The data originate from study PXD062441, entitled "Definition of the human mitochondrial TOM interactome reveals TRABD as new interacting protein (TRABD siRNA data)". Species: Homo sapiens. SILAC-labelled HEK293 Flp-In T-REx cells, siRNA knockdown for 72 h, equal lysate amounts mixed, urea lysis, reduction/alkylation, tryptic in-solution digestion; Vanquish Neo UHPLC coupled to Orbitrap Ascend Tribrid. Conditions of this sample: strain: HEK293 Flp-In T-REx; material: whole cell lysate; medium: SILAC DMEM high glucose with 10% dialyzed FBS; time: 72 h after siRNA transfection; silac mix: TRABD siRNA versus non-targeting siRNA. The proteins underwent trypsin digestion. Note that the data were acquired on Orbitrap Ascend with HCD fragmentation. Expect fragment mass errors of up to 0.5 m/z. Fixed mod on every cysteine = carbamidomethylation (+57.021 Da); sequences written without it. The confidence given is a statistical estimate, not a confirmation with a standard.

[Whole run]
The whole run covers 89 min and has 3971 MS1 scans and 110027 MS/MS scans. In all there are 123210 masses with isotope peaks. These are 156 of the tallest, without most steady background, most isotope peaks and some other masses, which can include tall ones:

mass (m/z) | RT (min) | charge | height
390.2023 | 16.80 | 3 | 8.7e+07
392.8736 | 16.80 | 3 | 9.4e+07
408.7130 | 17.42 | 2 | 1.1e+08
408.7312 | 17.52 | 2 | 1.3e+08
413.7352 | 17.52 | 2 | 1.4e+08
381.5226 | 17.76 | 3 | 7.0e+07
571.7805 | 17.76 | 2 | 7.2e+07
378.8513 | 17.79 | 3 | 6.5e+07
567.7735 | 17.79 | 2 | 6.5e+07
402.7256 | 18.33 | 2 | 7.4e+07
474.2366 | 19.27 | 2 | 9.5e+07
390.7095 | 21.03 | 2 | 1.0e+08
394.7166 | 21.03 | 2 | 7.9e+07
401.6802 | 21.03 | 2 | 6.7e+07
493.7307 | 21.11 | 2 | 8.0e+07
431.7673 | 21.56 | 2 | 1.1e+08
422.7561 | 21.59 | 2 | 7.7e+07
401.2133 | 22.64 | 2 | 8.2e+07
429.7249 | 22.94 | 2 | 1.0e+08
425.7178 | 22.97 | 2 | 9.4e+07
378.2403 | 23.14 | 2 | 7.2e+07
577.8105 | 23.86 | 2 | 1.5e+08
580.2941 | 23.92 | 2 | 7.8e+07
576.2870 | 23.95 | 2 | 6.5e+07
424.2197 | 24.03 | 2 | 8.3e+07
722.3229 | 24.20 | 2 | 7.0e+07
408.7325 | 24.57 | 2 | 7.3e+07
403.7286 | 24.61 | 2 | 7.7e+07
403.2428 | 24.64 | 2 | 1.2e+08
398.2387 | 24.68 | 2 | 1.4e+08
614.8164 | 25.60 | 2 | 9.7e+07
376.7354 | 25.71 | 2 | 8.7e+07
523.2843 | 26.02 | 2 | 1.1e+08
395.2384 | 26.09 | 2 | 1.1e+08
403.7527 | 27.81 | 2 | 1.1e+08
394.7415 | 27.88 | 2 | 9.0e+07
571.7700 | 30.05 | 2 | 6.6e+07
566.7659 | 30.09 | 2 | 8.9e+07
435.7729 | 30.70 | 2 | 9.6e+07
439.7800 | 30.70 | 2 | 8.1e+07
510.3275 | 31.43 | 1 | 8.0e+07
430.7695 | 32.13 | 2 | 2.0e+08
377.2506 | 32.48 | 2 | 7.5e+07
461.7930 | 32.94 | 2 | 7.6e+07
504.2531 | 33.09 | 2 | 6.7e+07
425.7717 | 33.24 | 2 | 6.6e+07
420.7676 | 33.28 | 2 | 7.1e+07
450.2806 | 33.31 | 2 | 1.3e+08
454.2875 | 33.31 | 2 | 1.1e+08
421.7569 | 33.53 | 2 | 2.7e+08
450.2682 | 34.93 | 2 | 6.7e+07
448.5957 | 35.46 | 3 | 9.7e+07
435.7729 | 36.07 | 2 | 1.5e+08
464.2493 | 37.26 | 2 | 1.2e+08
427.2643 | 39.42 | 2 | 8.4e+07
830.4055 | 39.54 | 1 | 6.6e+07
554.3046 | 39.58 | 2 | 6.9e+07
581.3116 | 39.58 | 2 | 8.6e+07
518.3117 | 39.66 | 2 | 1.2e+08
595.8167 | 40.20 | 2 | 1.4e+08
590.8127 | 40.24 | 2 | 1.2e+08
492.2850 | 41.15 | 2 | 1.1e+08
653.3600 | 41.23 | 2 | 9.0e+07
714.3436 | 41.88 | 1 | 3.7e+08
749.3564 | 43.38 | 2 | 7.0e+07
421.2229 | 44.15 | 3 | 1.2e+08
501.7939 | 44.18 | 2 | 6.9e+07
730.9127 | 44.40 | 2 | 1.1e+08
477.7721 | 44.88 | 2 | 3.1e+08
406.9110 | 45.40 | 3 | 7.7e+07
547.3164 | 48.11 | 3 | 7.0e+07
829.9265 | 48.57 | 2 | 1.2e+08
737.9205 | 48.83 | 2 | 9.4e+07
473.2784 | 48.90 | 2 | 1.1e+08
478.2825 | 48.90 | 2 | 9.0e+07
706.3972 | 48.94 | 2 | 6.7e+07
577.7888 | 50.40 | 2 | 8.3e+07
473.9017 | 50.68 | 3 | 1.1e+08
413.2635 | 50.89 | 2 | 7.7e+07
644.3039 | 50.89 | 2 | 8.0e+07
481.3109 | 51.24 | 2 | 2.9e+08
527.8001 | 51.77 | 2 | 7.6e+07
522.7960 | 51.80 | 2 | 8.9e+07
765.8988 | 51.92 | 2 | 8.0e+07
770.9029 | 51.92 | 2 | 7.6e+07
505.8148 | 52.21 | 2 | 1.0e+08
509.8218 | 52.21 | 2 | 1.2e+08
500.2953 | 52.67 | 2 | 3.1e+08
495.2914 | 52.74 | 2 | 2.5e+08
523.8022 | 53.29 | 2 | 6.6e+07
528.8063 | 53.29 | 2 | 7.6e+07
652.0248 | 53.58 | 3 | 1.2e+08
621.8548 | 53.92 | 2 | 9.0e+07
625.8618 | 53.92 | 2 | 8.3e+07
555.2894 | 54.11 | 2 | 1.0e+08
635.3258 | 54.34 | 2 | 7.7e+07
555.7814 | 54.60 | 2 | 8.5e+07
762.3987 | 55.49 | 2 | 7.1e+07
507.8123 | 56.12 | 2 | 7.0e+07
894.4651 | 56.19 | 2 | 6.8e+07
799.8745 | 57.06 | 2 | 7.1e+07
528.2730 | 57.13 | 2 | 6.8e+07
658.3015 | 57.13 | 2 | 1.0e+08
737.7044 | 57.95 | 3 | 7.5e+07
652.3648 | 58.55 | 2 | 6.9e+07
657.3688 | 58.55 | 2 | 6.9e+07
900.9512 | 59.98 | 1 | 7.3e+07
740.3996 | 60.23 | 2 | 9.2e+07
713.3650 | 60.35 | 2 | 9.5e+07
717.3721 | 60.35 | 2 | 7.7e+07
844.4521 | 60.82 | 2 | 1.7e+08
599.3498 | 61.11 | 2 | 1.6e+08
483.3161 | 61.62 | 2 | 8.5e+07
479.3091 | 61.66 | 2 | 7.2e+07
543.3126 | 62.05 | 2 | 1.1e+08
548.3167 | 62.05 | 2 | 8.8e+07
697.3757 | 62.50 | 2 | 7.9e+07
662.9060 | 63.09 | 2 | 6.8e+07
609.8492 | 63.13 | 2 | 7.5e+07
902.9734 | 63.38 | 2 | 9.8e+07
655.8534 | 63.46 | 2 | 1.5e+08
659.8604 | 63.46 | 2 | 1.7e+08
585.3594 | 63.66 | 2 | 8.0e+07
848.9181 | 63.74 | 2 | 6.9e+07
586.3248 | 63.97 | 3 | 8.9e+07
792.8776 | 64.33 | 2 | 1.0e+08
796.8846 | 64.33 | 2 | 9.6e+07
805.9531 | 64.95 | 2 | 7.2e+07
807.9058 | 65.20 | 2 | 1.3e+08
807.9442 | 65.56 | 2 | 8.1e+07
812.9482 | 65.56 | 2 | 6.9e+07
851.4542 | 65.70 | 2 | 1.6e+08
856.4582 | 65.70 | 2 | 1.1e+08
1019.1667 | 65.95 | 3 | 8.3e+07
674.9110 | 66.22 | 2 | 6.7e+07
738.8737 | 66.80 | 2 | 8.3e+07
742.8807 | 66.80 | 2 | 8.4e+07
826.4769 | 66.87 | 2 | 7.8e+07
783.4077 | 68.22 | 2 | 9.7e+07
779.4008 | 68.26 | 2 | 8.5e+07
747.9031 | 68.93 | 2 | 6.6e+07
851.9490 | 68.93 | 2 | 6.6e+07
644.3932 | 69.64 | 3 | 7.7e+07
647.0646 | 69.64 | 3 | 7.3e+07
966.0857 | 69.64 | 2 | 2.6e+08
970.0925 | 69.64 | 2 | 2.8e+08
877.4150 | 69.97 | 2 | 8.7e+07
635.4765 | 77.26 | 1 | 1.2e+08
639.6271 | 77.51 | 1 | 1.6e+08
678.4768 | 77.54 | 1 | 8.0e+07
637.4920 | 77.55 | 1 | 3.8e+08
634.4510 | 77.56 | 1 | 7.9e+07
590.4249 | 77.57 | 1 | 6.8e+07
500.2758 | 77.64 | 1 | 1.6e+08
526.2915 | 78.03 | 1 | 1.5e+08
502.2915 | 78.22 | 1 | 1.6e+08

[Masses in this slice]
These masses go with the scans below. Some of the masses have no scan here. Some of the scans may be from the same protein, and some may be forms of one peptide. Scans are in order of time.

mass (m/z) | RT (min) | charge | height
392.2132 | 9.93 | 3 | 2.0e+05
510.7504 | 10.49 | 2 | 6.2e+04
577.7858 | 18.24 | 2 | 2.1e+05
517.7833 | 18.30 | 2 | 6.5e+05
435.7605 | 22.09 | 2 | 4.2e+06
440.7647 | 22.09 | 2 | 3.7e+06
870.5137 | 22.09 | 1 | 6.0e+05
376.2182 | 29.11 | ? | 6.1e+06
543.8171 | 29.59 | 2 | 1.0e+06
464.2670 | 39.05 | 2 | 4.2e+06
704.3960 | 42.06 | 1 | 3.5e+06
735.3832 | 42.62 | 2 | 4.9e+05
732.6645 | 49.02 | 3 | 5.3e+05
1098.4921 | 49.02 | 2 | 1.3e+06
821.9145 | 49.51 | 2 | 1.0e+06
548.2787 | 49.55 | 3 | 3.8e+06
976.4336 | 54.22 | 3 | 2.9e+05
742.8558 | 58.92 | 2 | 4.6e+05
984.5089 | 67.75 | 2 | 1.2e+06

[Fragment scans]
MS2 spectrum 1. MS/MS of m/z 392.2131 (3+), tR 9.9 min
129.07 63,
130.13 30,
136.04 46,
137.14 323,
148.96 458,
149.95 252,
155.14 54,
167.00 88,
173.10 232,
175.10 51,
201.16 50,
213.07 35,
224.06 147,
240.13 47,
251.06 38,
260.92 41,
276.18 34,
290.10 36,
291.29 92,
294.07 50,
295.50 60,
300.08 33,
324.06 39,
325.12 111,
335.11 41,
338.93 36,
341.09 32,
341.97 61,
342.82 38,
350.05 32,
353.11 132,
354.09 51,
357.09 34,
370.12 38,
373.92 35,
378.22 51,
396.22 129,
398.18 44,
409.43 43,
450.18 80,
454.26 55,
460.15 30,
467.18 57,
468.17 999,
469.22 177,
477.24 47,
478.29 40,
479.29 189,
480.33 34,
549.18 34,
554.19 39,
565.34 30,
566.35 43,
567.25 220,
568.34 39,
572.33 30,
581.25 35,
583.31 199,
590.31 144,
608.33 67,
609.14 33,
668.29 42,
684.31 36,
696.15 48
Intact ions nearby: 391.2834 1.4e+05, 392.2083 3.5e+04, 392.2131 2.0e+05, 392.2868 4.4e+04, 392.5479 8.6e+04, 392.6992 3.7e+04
Top hit: R[+10.0083]GEDVETSK[+8.0142]K[+8.0142] (0.99)
Labelled peaks: 137.14 (y1-H2O); 155.14 (y1); 224.06 (b2); 291.29 (y2); 325.12 (a3); 353.11 (b3); 378.22 (y3); 450.18 (b4-H2O); 468.17 (b4); 469.22 (b4 13C); 479.29 (y4); 480.33 (y4 13C); 567.25 (b5); 568.34 (b5 13C); 590.31 (y5-H2O); 608.33 (y5); 609.14 (y5 13C)

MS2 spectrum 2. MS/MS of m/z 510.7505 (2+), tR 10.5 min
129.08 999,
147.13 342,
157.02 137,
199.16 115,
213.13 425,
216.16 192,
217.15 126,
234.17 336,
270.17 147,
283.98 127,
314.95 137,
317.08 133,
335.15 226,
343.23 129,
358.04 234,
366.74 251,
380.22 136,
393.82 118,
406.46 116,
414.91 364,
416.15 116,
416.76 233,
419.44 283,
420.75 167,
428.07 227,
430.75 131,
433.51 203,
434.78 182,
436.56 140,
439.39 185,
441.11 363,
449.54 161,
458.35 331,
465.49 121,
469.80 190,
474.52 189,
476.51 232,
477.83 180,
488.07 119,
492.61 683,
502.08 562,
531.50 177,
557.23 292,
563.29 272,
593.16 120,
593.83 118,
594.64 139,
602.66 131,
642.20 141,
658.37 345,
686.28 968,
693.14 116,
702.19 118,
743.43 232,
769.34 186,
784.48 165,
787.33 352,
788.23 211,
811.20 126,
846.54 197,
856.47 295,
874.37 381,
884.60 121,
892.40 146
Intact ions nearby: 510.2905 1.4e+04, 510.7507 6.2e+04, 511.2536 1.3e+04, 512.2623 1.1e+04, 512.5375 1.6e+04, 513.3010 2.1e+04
Top hit: RGEDVETSK (0.99)
Labelled peaks: 129.08 (a1); 147.13 (y1); 216.16 (y2-H2O); 234.17 (y2); 335.15 (y3); 343.23 (b3); 502.08 (parent-H2O²⁺); 557.23 (b5); 563.29 (y5); 686.28 (b6); 769.34 (b7-H2O); 787.33 (b7); 788.23 (b7 13C); 874.37 (b8)

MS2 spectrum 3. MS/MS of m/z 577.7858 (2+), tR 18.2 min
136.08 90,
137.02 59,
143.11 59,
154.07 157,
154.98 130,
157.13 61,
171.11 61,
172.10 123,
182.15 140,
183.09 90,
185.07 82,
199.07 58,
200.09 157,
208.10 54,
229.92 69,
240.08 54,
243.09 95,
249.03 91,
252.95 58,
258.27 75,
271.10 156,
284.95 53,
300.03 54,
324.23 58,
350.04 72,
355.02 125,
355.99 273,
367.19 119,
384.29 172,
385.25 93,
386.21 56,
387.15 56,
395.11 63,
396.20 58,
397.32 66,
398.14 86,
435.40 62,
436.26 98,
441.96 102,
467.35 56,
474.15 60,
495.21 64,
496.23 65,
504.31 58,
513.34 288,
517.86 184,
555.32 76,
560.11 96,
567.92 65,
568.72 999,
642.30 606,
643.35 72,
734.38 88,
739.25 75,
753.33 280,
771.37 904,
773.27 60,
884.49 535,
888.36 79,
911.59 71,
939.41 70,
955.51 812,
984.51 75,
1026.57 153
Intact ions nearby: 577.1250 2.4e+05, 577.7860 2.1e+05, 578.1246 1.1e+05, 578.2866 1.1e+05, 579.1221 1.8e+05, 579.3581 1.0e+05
Top hit: QAALEEEQAR[+10.0083] (0.99)
Labelled peaks: 172.10 (a2); 182.15 (b2-H2O); 185.07 (y1); 200.09 (b2); 243.09 (a3); 271.10 (b3); 367.19 (b4-NH3 or y3-NH3); 384.29 (y3 or b4); 513.34 (y4 or b5); 568.72 (parent-H2O²⁺); 642.30 (y5); 643.35 (y5 13C); 753.33 (b7-H2O or y6-H2O); 771.37 (y6); 884.49 (y7); 955.51 (y8); 1026.57 (y9)

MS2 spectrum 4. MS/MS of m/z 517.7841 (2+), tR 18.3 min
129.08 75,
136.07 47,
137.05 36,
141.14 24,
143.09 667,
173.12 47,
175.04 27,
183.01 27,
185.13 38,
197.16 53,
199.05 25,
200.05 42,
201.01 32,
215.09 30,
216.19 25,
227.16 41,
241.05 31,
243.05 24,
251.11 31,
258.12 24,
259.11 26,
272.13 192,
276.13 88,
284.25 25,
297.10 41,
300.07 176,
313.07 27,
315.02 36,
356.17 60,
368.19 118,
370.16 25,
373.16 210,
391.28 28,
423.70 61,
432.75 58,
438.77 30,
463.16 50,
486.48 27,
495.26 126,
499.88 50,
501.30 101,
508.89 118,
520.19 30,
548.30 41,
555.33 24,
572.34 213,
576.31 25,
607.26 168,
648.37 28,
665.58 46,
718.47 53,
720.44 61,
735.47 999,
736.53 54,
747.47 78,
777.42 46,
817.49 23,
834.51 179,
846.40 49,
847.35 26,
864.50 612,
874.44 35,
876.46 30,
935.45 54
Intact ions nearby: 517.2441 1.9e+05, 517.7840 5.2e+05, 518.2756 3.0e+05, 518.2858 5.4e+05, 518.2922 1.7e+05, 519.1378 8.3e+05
Top hit: none found

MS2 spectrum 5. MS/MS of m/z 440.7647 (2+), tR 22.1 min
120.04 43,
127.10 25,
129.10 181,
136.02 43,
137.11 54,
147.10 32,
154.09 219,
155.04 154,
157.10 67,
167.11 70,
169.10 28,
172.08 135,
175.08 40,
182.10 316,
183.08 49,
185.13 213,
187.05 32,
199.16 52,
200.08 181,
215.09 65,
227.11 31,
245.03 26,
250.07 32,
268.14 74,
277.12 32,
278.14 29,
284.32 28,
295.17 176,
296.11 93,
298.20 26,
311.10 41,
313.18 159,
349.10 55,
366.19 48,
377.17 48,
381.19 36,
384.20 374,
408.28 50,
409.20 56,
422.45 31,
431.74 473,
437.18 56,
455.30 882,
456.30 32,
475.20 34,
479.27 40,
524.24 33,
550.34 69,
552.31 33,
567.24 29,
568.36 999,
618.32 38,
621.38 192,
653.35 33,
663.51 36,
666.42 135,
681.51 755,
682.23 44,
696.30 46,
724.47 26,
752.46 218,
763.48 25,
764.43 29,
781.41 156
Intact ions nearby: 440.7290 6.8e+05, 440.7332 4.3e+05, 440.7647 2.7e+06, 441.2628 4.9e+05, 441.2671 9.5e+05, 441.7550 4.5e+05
Top hit: QAILAAQR[+10.0083] (0.99)
Labelled peaks: 167.11 (y1-H2O); 172.08 (a2); 182.10 (b2-H2O); 185.13 (y1); 200.08 (b2); 295.17 (b3-H2O or y2-H2O); 313.18 (y2 or b3); 366.19 (y3-H2O); 384.20 (y3); 408.28 (b4-H2O); 409.20 (b4-NH3); 431.74 (parent-H2O²⁺); 455.30 (y4); 456.30 (y4 13C); 479.27 (b5-H2O); 568.36 (y5); 681.51 (y6); 696.30 (b7); 752.46 (y7)

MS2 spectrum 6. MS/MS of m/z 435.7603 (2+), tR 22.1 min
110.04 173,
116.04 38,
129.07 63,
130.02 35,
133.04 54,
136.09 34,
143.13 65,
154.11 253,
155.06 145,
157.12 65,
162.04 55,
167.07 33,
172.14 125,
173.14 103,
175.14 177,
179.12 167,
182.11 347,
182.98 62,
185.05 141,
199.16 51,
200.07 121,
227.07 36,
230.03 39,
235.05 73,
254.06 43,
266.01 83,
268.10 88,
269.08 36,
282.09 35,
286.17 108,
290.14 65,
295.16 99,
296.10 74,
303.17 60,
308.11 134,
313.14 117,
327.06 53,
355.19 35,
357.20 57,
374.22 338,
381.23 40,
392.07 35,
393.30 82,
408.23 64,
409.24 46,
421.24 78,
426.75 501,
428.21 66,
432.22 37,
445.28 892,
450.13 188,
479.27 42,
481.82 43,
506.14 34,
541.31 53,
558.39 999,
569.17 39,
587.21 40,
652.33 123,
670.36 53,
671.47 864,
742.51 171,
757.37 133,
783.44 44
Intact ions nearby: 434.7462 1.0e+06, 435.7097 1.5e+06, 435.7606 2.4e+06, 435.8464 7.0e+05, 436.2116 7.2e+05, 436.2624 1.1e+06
Relative to scan 5, this peptide measures about 10.01 Da lighter. Recurring here: scan 5's b2. Shifted by that mass: that scan's y1 to 175.14, y3 to 374.22, y4 to 445.28, y5 to 558.39, y6 to 671.47.
Top hit: QAILAAQR (0.99)
Labelled peaks: 157.12 (y1-H2O); 172.14 (a2); 175.14 (y1); 182.11 (b2-H2O); 200.07 (b2); 286.17 (y2-NH3); 295.16 (b3-H2O); 303.17 (y2); 313.14 (b3); 357.20 (y3-NH3); 374.22 (y3); 408.23 (b4-H2O); 426.75 (parent-H2O²⁺); 428.21 (y4-NH3); 445.28 (y4); 479.27 (b5-H2O); 541.31 (y5-NH3); 558.39 (y5); 671.47 (y6); 742.51 (y7)

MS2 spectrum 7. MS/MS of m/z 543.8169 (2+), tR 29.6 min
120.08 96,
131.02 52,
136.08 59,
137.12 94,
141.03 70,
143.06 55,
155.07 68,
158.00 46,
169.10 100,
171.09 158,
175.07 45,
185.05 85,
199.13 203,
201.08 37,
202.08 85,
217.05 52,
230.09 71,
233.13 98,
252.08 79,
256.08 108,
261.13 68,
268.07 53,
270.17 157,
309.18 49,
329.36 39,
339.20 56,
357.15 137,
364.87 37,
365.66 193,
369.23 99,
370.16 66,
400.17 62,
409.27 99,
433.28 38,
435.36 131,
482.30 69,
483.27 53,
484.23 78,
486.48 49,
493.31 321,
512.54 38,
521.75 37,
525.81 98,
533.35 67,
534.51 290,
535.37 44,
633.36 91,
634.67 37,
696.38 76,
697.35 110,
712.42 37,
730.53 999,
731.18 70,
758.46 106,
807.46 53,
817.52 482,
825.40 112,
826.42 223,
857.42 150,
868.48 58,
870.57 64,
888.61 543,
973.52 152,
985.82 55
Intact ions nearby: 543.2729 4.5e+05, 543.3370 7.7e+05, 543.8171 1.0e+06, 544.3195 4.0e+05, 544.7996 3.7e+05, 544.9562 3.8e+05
Top hit: TPASPVVHIR[+10.0083] (0.99)
Labelled peaks: 171.09 (a2); 185.05 (y1); 199.13 (b2); 252.08 (b3-H2O); 270.17 (b3); 329.36 (a4); 339.20 (b4-H2O); 357.15 (b4); 409.27 (y7²⁺); 435.36 (y3); 493.31 (y9²⁺); 534.51 (y4); 633.36 (y5); 730.53 (y6); 817.52 (y7); 870.57 (y8-H2O); 888.61 (y8)

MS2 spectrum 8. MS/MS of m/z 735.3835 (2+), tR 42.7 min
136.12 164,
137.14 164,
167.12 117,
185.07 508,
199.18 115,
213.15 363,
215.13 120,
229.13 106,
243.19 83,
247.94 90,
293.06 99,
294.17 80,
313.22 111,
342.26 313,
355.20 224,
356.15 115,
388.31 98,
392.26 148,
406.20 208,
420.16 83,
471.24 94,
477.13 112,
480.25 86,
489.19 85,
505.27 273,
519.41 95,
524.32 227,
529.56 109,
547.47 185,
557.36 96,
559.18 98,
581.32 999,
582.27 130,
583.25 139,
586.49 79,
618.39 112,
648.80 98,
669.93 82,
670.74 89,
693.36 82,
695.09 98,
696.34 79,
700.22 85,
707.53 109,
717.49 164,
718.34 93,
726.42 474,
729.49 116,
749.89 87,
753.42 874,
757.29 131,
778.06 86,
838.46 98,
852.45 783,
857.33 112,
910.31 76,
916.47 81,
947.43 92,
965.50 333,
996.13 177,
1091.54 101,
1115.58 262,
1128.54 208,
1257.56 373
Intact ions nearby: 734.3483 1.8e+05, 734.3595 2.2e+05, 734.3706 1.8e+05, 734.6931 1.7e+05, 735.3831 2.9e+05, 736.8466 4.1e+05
Top hit: IVEYLVGDGPQNR[+10.0083] (0.99)
Labelled peaks: 136.12 (immonium Y); 167.12 (y1-H2O); 185.07 (y1 or a2); 213.15 (b2); 342.26 (b3); 505.27 (b4); 524.32 (y4); 581.32 (y5); 582.27 (y5 13C); 586.49 (b11²⁺); 618.39 (b5); 717.49 (b6); 718.34 (b6 13C); 726.42 (parent-H2O²⁺); 753.42 (y7); 852.45 (y8); 965.50 (y9); 1128.54 (y10); 1257.56 (y11)

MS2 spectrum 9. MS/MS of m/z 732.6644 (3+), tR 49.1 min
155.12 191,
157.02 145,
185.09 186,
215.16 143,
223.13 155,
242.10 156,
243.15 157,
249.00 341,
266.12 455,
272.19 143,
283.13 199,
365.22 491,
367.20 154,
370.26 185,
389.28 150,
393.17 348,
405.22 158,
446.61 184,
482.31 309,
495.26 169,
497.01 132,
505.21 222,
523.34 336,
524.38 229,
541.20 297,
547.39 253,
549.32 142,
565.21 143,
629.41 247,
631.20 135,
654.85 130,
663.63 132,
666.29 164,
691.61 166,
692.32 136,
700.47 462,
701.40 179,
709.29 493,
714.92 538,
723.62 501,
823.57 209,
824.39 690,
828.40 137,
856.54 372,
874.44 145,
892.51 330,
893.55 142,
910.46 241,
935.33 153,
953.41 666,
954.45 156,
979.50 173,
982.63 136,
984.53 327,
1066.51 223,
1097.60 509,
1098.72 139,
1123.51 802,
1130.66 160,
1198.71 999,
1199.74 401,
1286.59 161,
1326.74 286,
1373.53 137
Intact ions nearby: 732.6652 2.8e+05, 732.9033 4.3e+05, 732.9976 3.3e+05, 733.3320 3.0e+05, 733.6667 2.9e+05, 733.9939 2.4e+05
Top hit: QPAIMPGQSYGLEDGSCSYK[+8.0142] (0.99)
Labelled peaks: 155.12 (y1); 283.13 (y4²⁺); 405.22 (y3); 523.34 (b5-H2O); 541.20 (b5); 565.21 (y4); 692.32 (y6-NH3); 709.29 (y6); 823.57 (b8); 824.39 (y7); 828.40 (y15²⁺); 892.51 (b9-H2O); 893.55 (b9-H2O 13C); 910.46 (b9); 935.33 (y8-H2O); 953.41 (y8); 954.45 (y8 13C); 1066.51 (y9); 1123.51 (y10); 1130.66 (b11); 1286.59 (y11); 1373.53 (y12)

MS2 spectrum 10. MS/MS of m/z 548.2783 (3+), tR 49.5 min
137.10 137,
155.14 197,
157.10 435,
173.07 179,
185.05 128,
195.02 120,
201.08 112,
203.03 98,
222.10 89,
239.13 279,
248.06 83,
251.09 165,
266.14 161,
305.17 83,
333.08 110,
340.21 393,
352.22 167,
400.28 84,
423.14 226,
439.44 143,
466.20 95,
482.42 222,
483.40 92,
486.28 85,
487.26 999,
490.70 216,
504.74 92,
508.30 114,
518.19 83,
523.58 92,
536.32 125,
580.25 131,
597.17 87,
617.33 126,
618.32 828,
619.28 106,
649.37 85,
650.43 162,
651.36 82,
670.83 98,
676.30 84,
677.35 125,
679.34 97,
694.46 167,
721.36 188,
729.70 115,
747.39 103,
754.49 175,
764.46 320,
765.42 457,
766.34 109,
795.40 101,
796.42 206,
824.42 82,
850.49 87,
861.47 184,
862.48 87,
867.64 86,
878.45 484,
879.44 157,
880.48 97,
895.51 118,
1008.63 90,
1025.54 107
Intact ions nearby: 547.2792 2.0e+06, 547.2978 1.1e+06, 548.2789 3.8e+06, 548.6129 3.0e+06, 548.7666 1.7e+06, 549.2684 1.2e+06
Top hit: AITHLNNNFMFGQK[+8.0142] (0.99)
Labelled peaks: 137.10 (y1-H2O); 155.14 (y1); 157.10 (a2); 185.05 (b2); 266.14 (y2-NH3); 340.21 (y3); 487.26 (y4); 508.30 (a5); 536.32 (b5); 618.32 (y5); 619.28 (y5 13C); 650.43 (b6); 651.36 (b6 13C); 679.34 (y11²⁺); 747.39 (y6-H2O or b7-NH3); 764.46 (b7); 765.42 (y6); 766.34 (y6 13C); 878.45 (b8); 1025.54 (b9)

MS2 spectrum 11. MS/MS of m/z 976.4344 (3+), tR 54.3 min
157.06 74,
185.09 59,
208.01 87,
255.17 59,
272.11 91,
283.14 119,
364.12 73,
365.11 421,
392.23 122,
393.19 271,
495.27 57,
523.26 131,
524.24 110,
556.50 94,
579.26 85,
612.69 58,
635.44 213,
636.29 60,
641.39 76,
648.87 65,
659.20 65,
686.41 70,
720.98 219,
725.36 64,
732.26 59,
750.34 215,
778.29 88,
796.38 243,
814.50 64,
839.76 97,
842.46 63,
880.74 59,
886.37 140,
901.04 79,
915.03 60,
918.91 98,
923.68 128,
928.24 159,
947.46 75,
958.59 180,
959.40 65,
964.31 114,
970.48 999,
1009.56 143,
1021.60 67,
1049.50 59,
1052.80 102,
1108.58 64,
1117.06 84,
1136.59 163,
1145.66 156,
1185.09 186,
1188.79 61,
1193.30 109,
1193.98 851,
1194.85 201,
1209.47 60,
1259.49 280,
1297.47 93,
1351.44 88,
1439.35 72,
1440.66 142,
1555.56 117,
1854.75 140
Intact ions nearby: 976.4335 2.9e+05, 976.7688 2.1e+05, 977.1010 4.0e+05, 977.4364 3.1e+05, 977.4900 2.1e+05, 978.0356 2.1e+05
Relative to scan 9, the neutral mass is about 731.31 Da heavier. Shifted by that mass, divided by the ion's charge: scan 9's y1 to 886.37 (y7 here), y3 to 1136.59 (y9 here), y4²⁺ to 648.87 (y10²⁺ here), y6 to 1440.66 (y12 here), y7 to 1555.56 (y13 here).
Top hit: QPAIMPGQSYGLEDGSCSYK[+8.0142]DFSESR[+10.0083] (0.99)
Labelled peaks: 185.09 (y1); 255.17 (y2-NH3); 272.11 (y2); 392.23 (b4-H2O); 393.19 (b4-NH3); 523.26 (b5-H2O); 635.44 (y5); 636.29 (y5 13C); 648.87 (y10²⁺); 720.98 (y12²⁺); 732.26 (y6-H2O); 750.34 (y6); 778.29 (y13²⁺); 796.38 (y21³⁺); 886.37 (y7); 918.91 (y16-H2O²⁺); 970.48 (parent-H2O³⁺); 1009.56 (y17²⁺); 1021.60 (b19²⁺); 1049.50 (y8); 1052.80 (y18²⁺); 1117.06 (y19²⁺); 1136.59 (y9); 1145.66 (y20²⁺); 1185.09 (y21-H2O²⁺); 1193.98 (y21²⁺); 1259.49 (y22²⁺); 1351.44 (y24²⁺); 1440.66 (y12); 1555.56 (y13); 1854.75 (y16)

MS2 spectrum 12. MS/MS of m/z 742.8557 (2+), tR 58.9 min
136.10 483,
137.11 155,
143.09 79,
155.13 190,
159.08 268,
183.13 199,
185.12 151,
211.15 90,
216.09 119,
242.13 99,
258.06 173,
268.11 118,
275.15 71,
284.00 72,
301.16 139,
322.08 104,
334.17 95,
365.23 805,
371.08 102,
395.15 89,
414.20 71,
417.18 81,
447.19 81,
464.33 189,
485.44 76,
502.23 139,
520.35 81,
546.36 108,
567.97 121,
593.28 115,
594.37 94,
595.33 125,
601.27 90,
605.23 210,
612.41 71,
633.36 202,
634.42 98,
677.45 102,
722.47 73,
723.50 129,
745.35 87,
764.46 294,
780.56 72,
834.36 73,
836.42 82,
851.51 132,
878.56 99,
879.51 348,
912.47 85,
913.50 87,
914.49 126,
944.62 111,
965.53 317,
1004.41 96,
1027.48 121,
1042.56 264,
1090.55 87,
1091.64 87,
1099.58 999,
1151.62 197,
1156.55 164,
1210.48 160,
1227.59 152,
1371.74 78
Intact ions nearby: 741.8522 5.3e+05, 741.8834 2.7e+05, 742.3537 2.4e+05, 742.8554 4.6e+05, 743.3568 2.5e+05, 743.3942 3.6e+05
Top hit: SGLQGYDMSTFIR[+10.0083] (0.99)
Labelled peaks: 136.10 (immonium Y); 185.12 (y1); 258.06 (b3); 546.36 (y4); 633.36 (y5); 634.42 (y5 13C); 764.46 (y6); 834.36 (b8-H2O); 879.51 (y7); 1042.56 (y8); 1099.58 (y9); 1227.59 (y10)

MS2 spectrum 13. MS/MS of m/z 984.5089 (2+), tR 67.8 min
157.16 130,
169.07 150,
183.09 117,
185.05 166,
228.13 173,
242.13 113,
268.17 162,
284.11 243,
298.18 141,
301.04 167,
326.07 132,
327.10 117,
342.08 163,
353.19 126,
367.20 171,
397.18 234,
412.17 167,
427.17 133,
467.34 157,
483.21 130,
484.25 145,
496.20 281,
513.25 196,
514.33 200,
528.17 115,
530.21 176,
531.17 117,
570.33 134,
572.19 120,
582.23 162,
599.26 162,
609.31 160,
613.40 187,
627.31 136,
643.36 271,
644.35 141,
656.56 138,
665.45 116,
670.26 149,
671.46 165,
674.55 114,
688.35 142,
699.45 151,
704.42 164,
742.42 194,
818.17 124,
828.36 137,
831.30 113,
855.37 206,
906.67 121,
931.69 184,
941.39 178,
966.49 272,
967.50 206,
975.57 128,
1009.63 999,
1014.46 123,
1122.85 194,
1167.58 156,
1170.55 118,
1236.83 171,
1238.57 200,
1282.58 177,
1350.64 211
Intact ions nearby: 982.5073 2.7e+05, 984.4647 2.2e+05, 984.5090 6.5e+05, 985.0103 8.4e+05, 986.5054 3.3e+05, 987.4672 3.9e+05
Top hit: EGDQTSNNIPADIVFVLK[+8.0142] (0.99)
Labelled peaks: 169.07 (b2-H2O); 268.17 (y2); 284.11 (b3-H2O); 367.20 (y3); 412.17 (b4-H2O); 513.25 (b5-H2O); 514.33 (y4); 613.40 (y5); 704.42 (a7); 818.17 (a8); 828.36 (b8-H2O); 941.39 (b9-H2O); 975.57 (parent-H2O²⁺); 1009.63 (y9); 1122.85 (y10); 1236.83 (y11); 1350.64 (y12)

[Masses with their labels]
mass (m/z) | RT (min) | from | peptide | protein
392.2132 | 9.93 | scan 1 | R[+10.0083]GEDVETSK[+8.0142]K[+8.0142] | EDF1
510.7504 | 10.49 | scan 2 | RGEDVETSK | EDF1
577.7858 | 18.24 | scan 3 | QAALEEEQAR[+10.0083] | PICALM
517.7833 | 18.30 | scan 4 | unassigned | -
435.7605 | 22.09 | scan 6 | QAILAAQR | EDF1
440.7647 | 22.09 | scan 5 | QAILAAQR[+10.0083] | EDF1
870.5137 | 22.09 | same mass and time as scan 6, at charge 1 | QAILAAQR | EDF1
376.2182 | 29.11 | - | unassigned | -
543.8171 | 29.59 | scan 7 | TPASPVVHIR[+10.0083] | HNRNPL
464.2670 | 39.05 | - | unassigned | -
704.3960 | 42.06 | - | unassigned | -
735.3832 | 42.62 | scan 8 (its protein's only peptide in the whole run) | IVEYLVGDGPQNR[+10.0083] | LNPK (rests on one peptide)
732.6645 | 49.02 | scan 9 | QPAIMPGQSYGLEDGSCSYK[+8.0142] | HNRNPL
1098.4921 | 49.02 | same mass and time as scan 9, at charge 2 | QPAIMPGQSYGLEDGSCSYK[+8.0142] | HNRNPL
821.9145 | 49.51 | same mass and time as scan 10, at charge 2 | AITHLNNNFMFGQK[+8.0142] | HNRNPL
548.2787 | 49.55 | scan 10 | AITHLNNNFMFGQK[+8.0142] | HNRNPL
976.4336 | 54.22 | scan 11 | QPAIMPGQSYGLEDGSCSYK[+8.0142]DFSESR[+10.0083] | HNRNPL
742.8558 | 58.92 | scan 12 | SGLQGYDMSTFIR[+10.0083] | PICALM
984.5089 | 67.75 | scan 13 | EGDQTSNNIPADIVFVLK[+8.0142] | DNAJB1

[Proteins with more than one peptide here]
- Scans 1, 2, 5 and 6: 3 peptides of Endothelial differentiation-related factor 1 (EDF1, O60869). These scans cover residues 26-43 of its 148 residues.
- Scans 3 and 12: 2 peptides of Phosphatidylinositol-binding clathrin assembly protein (PICALM, Q13492). These scans cover residues 113-125 and 325-334 of its 652 residues.
- Scans 7, 9, 10 and 11: 4 peptides of Heterogeneous nuclear ribonucleoprotein L (HNRNPL, P14866). These scans cover residues 98-107, 435-448 and 456-481 of its 589 residues.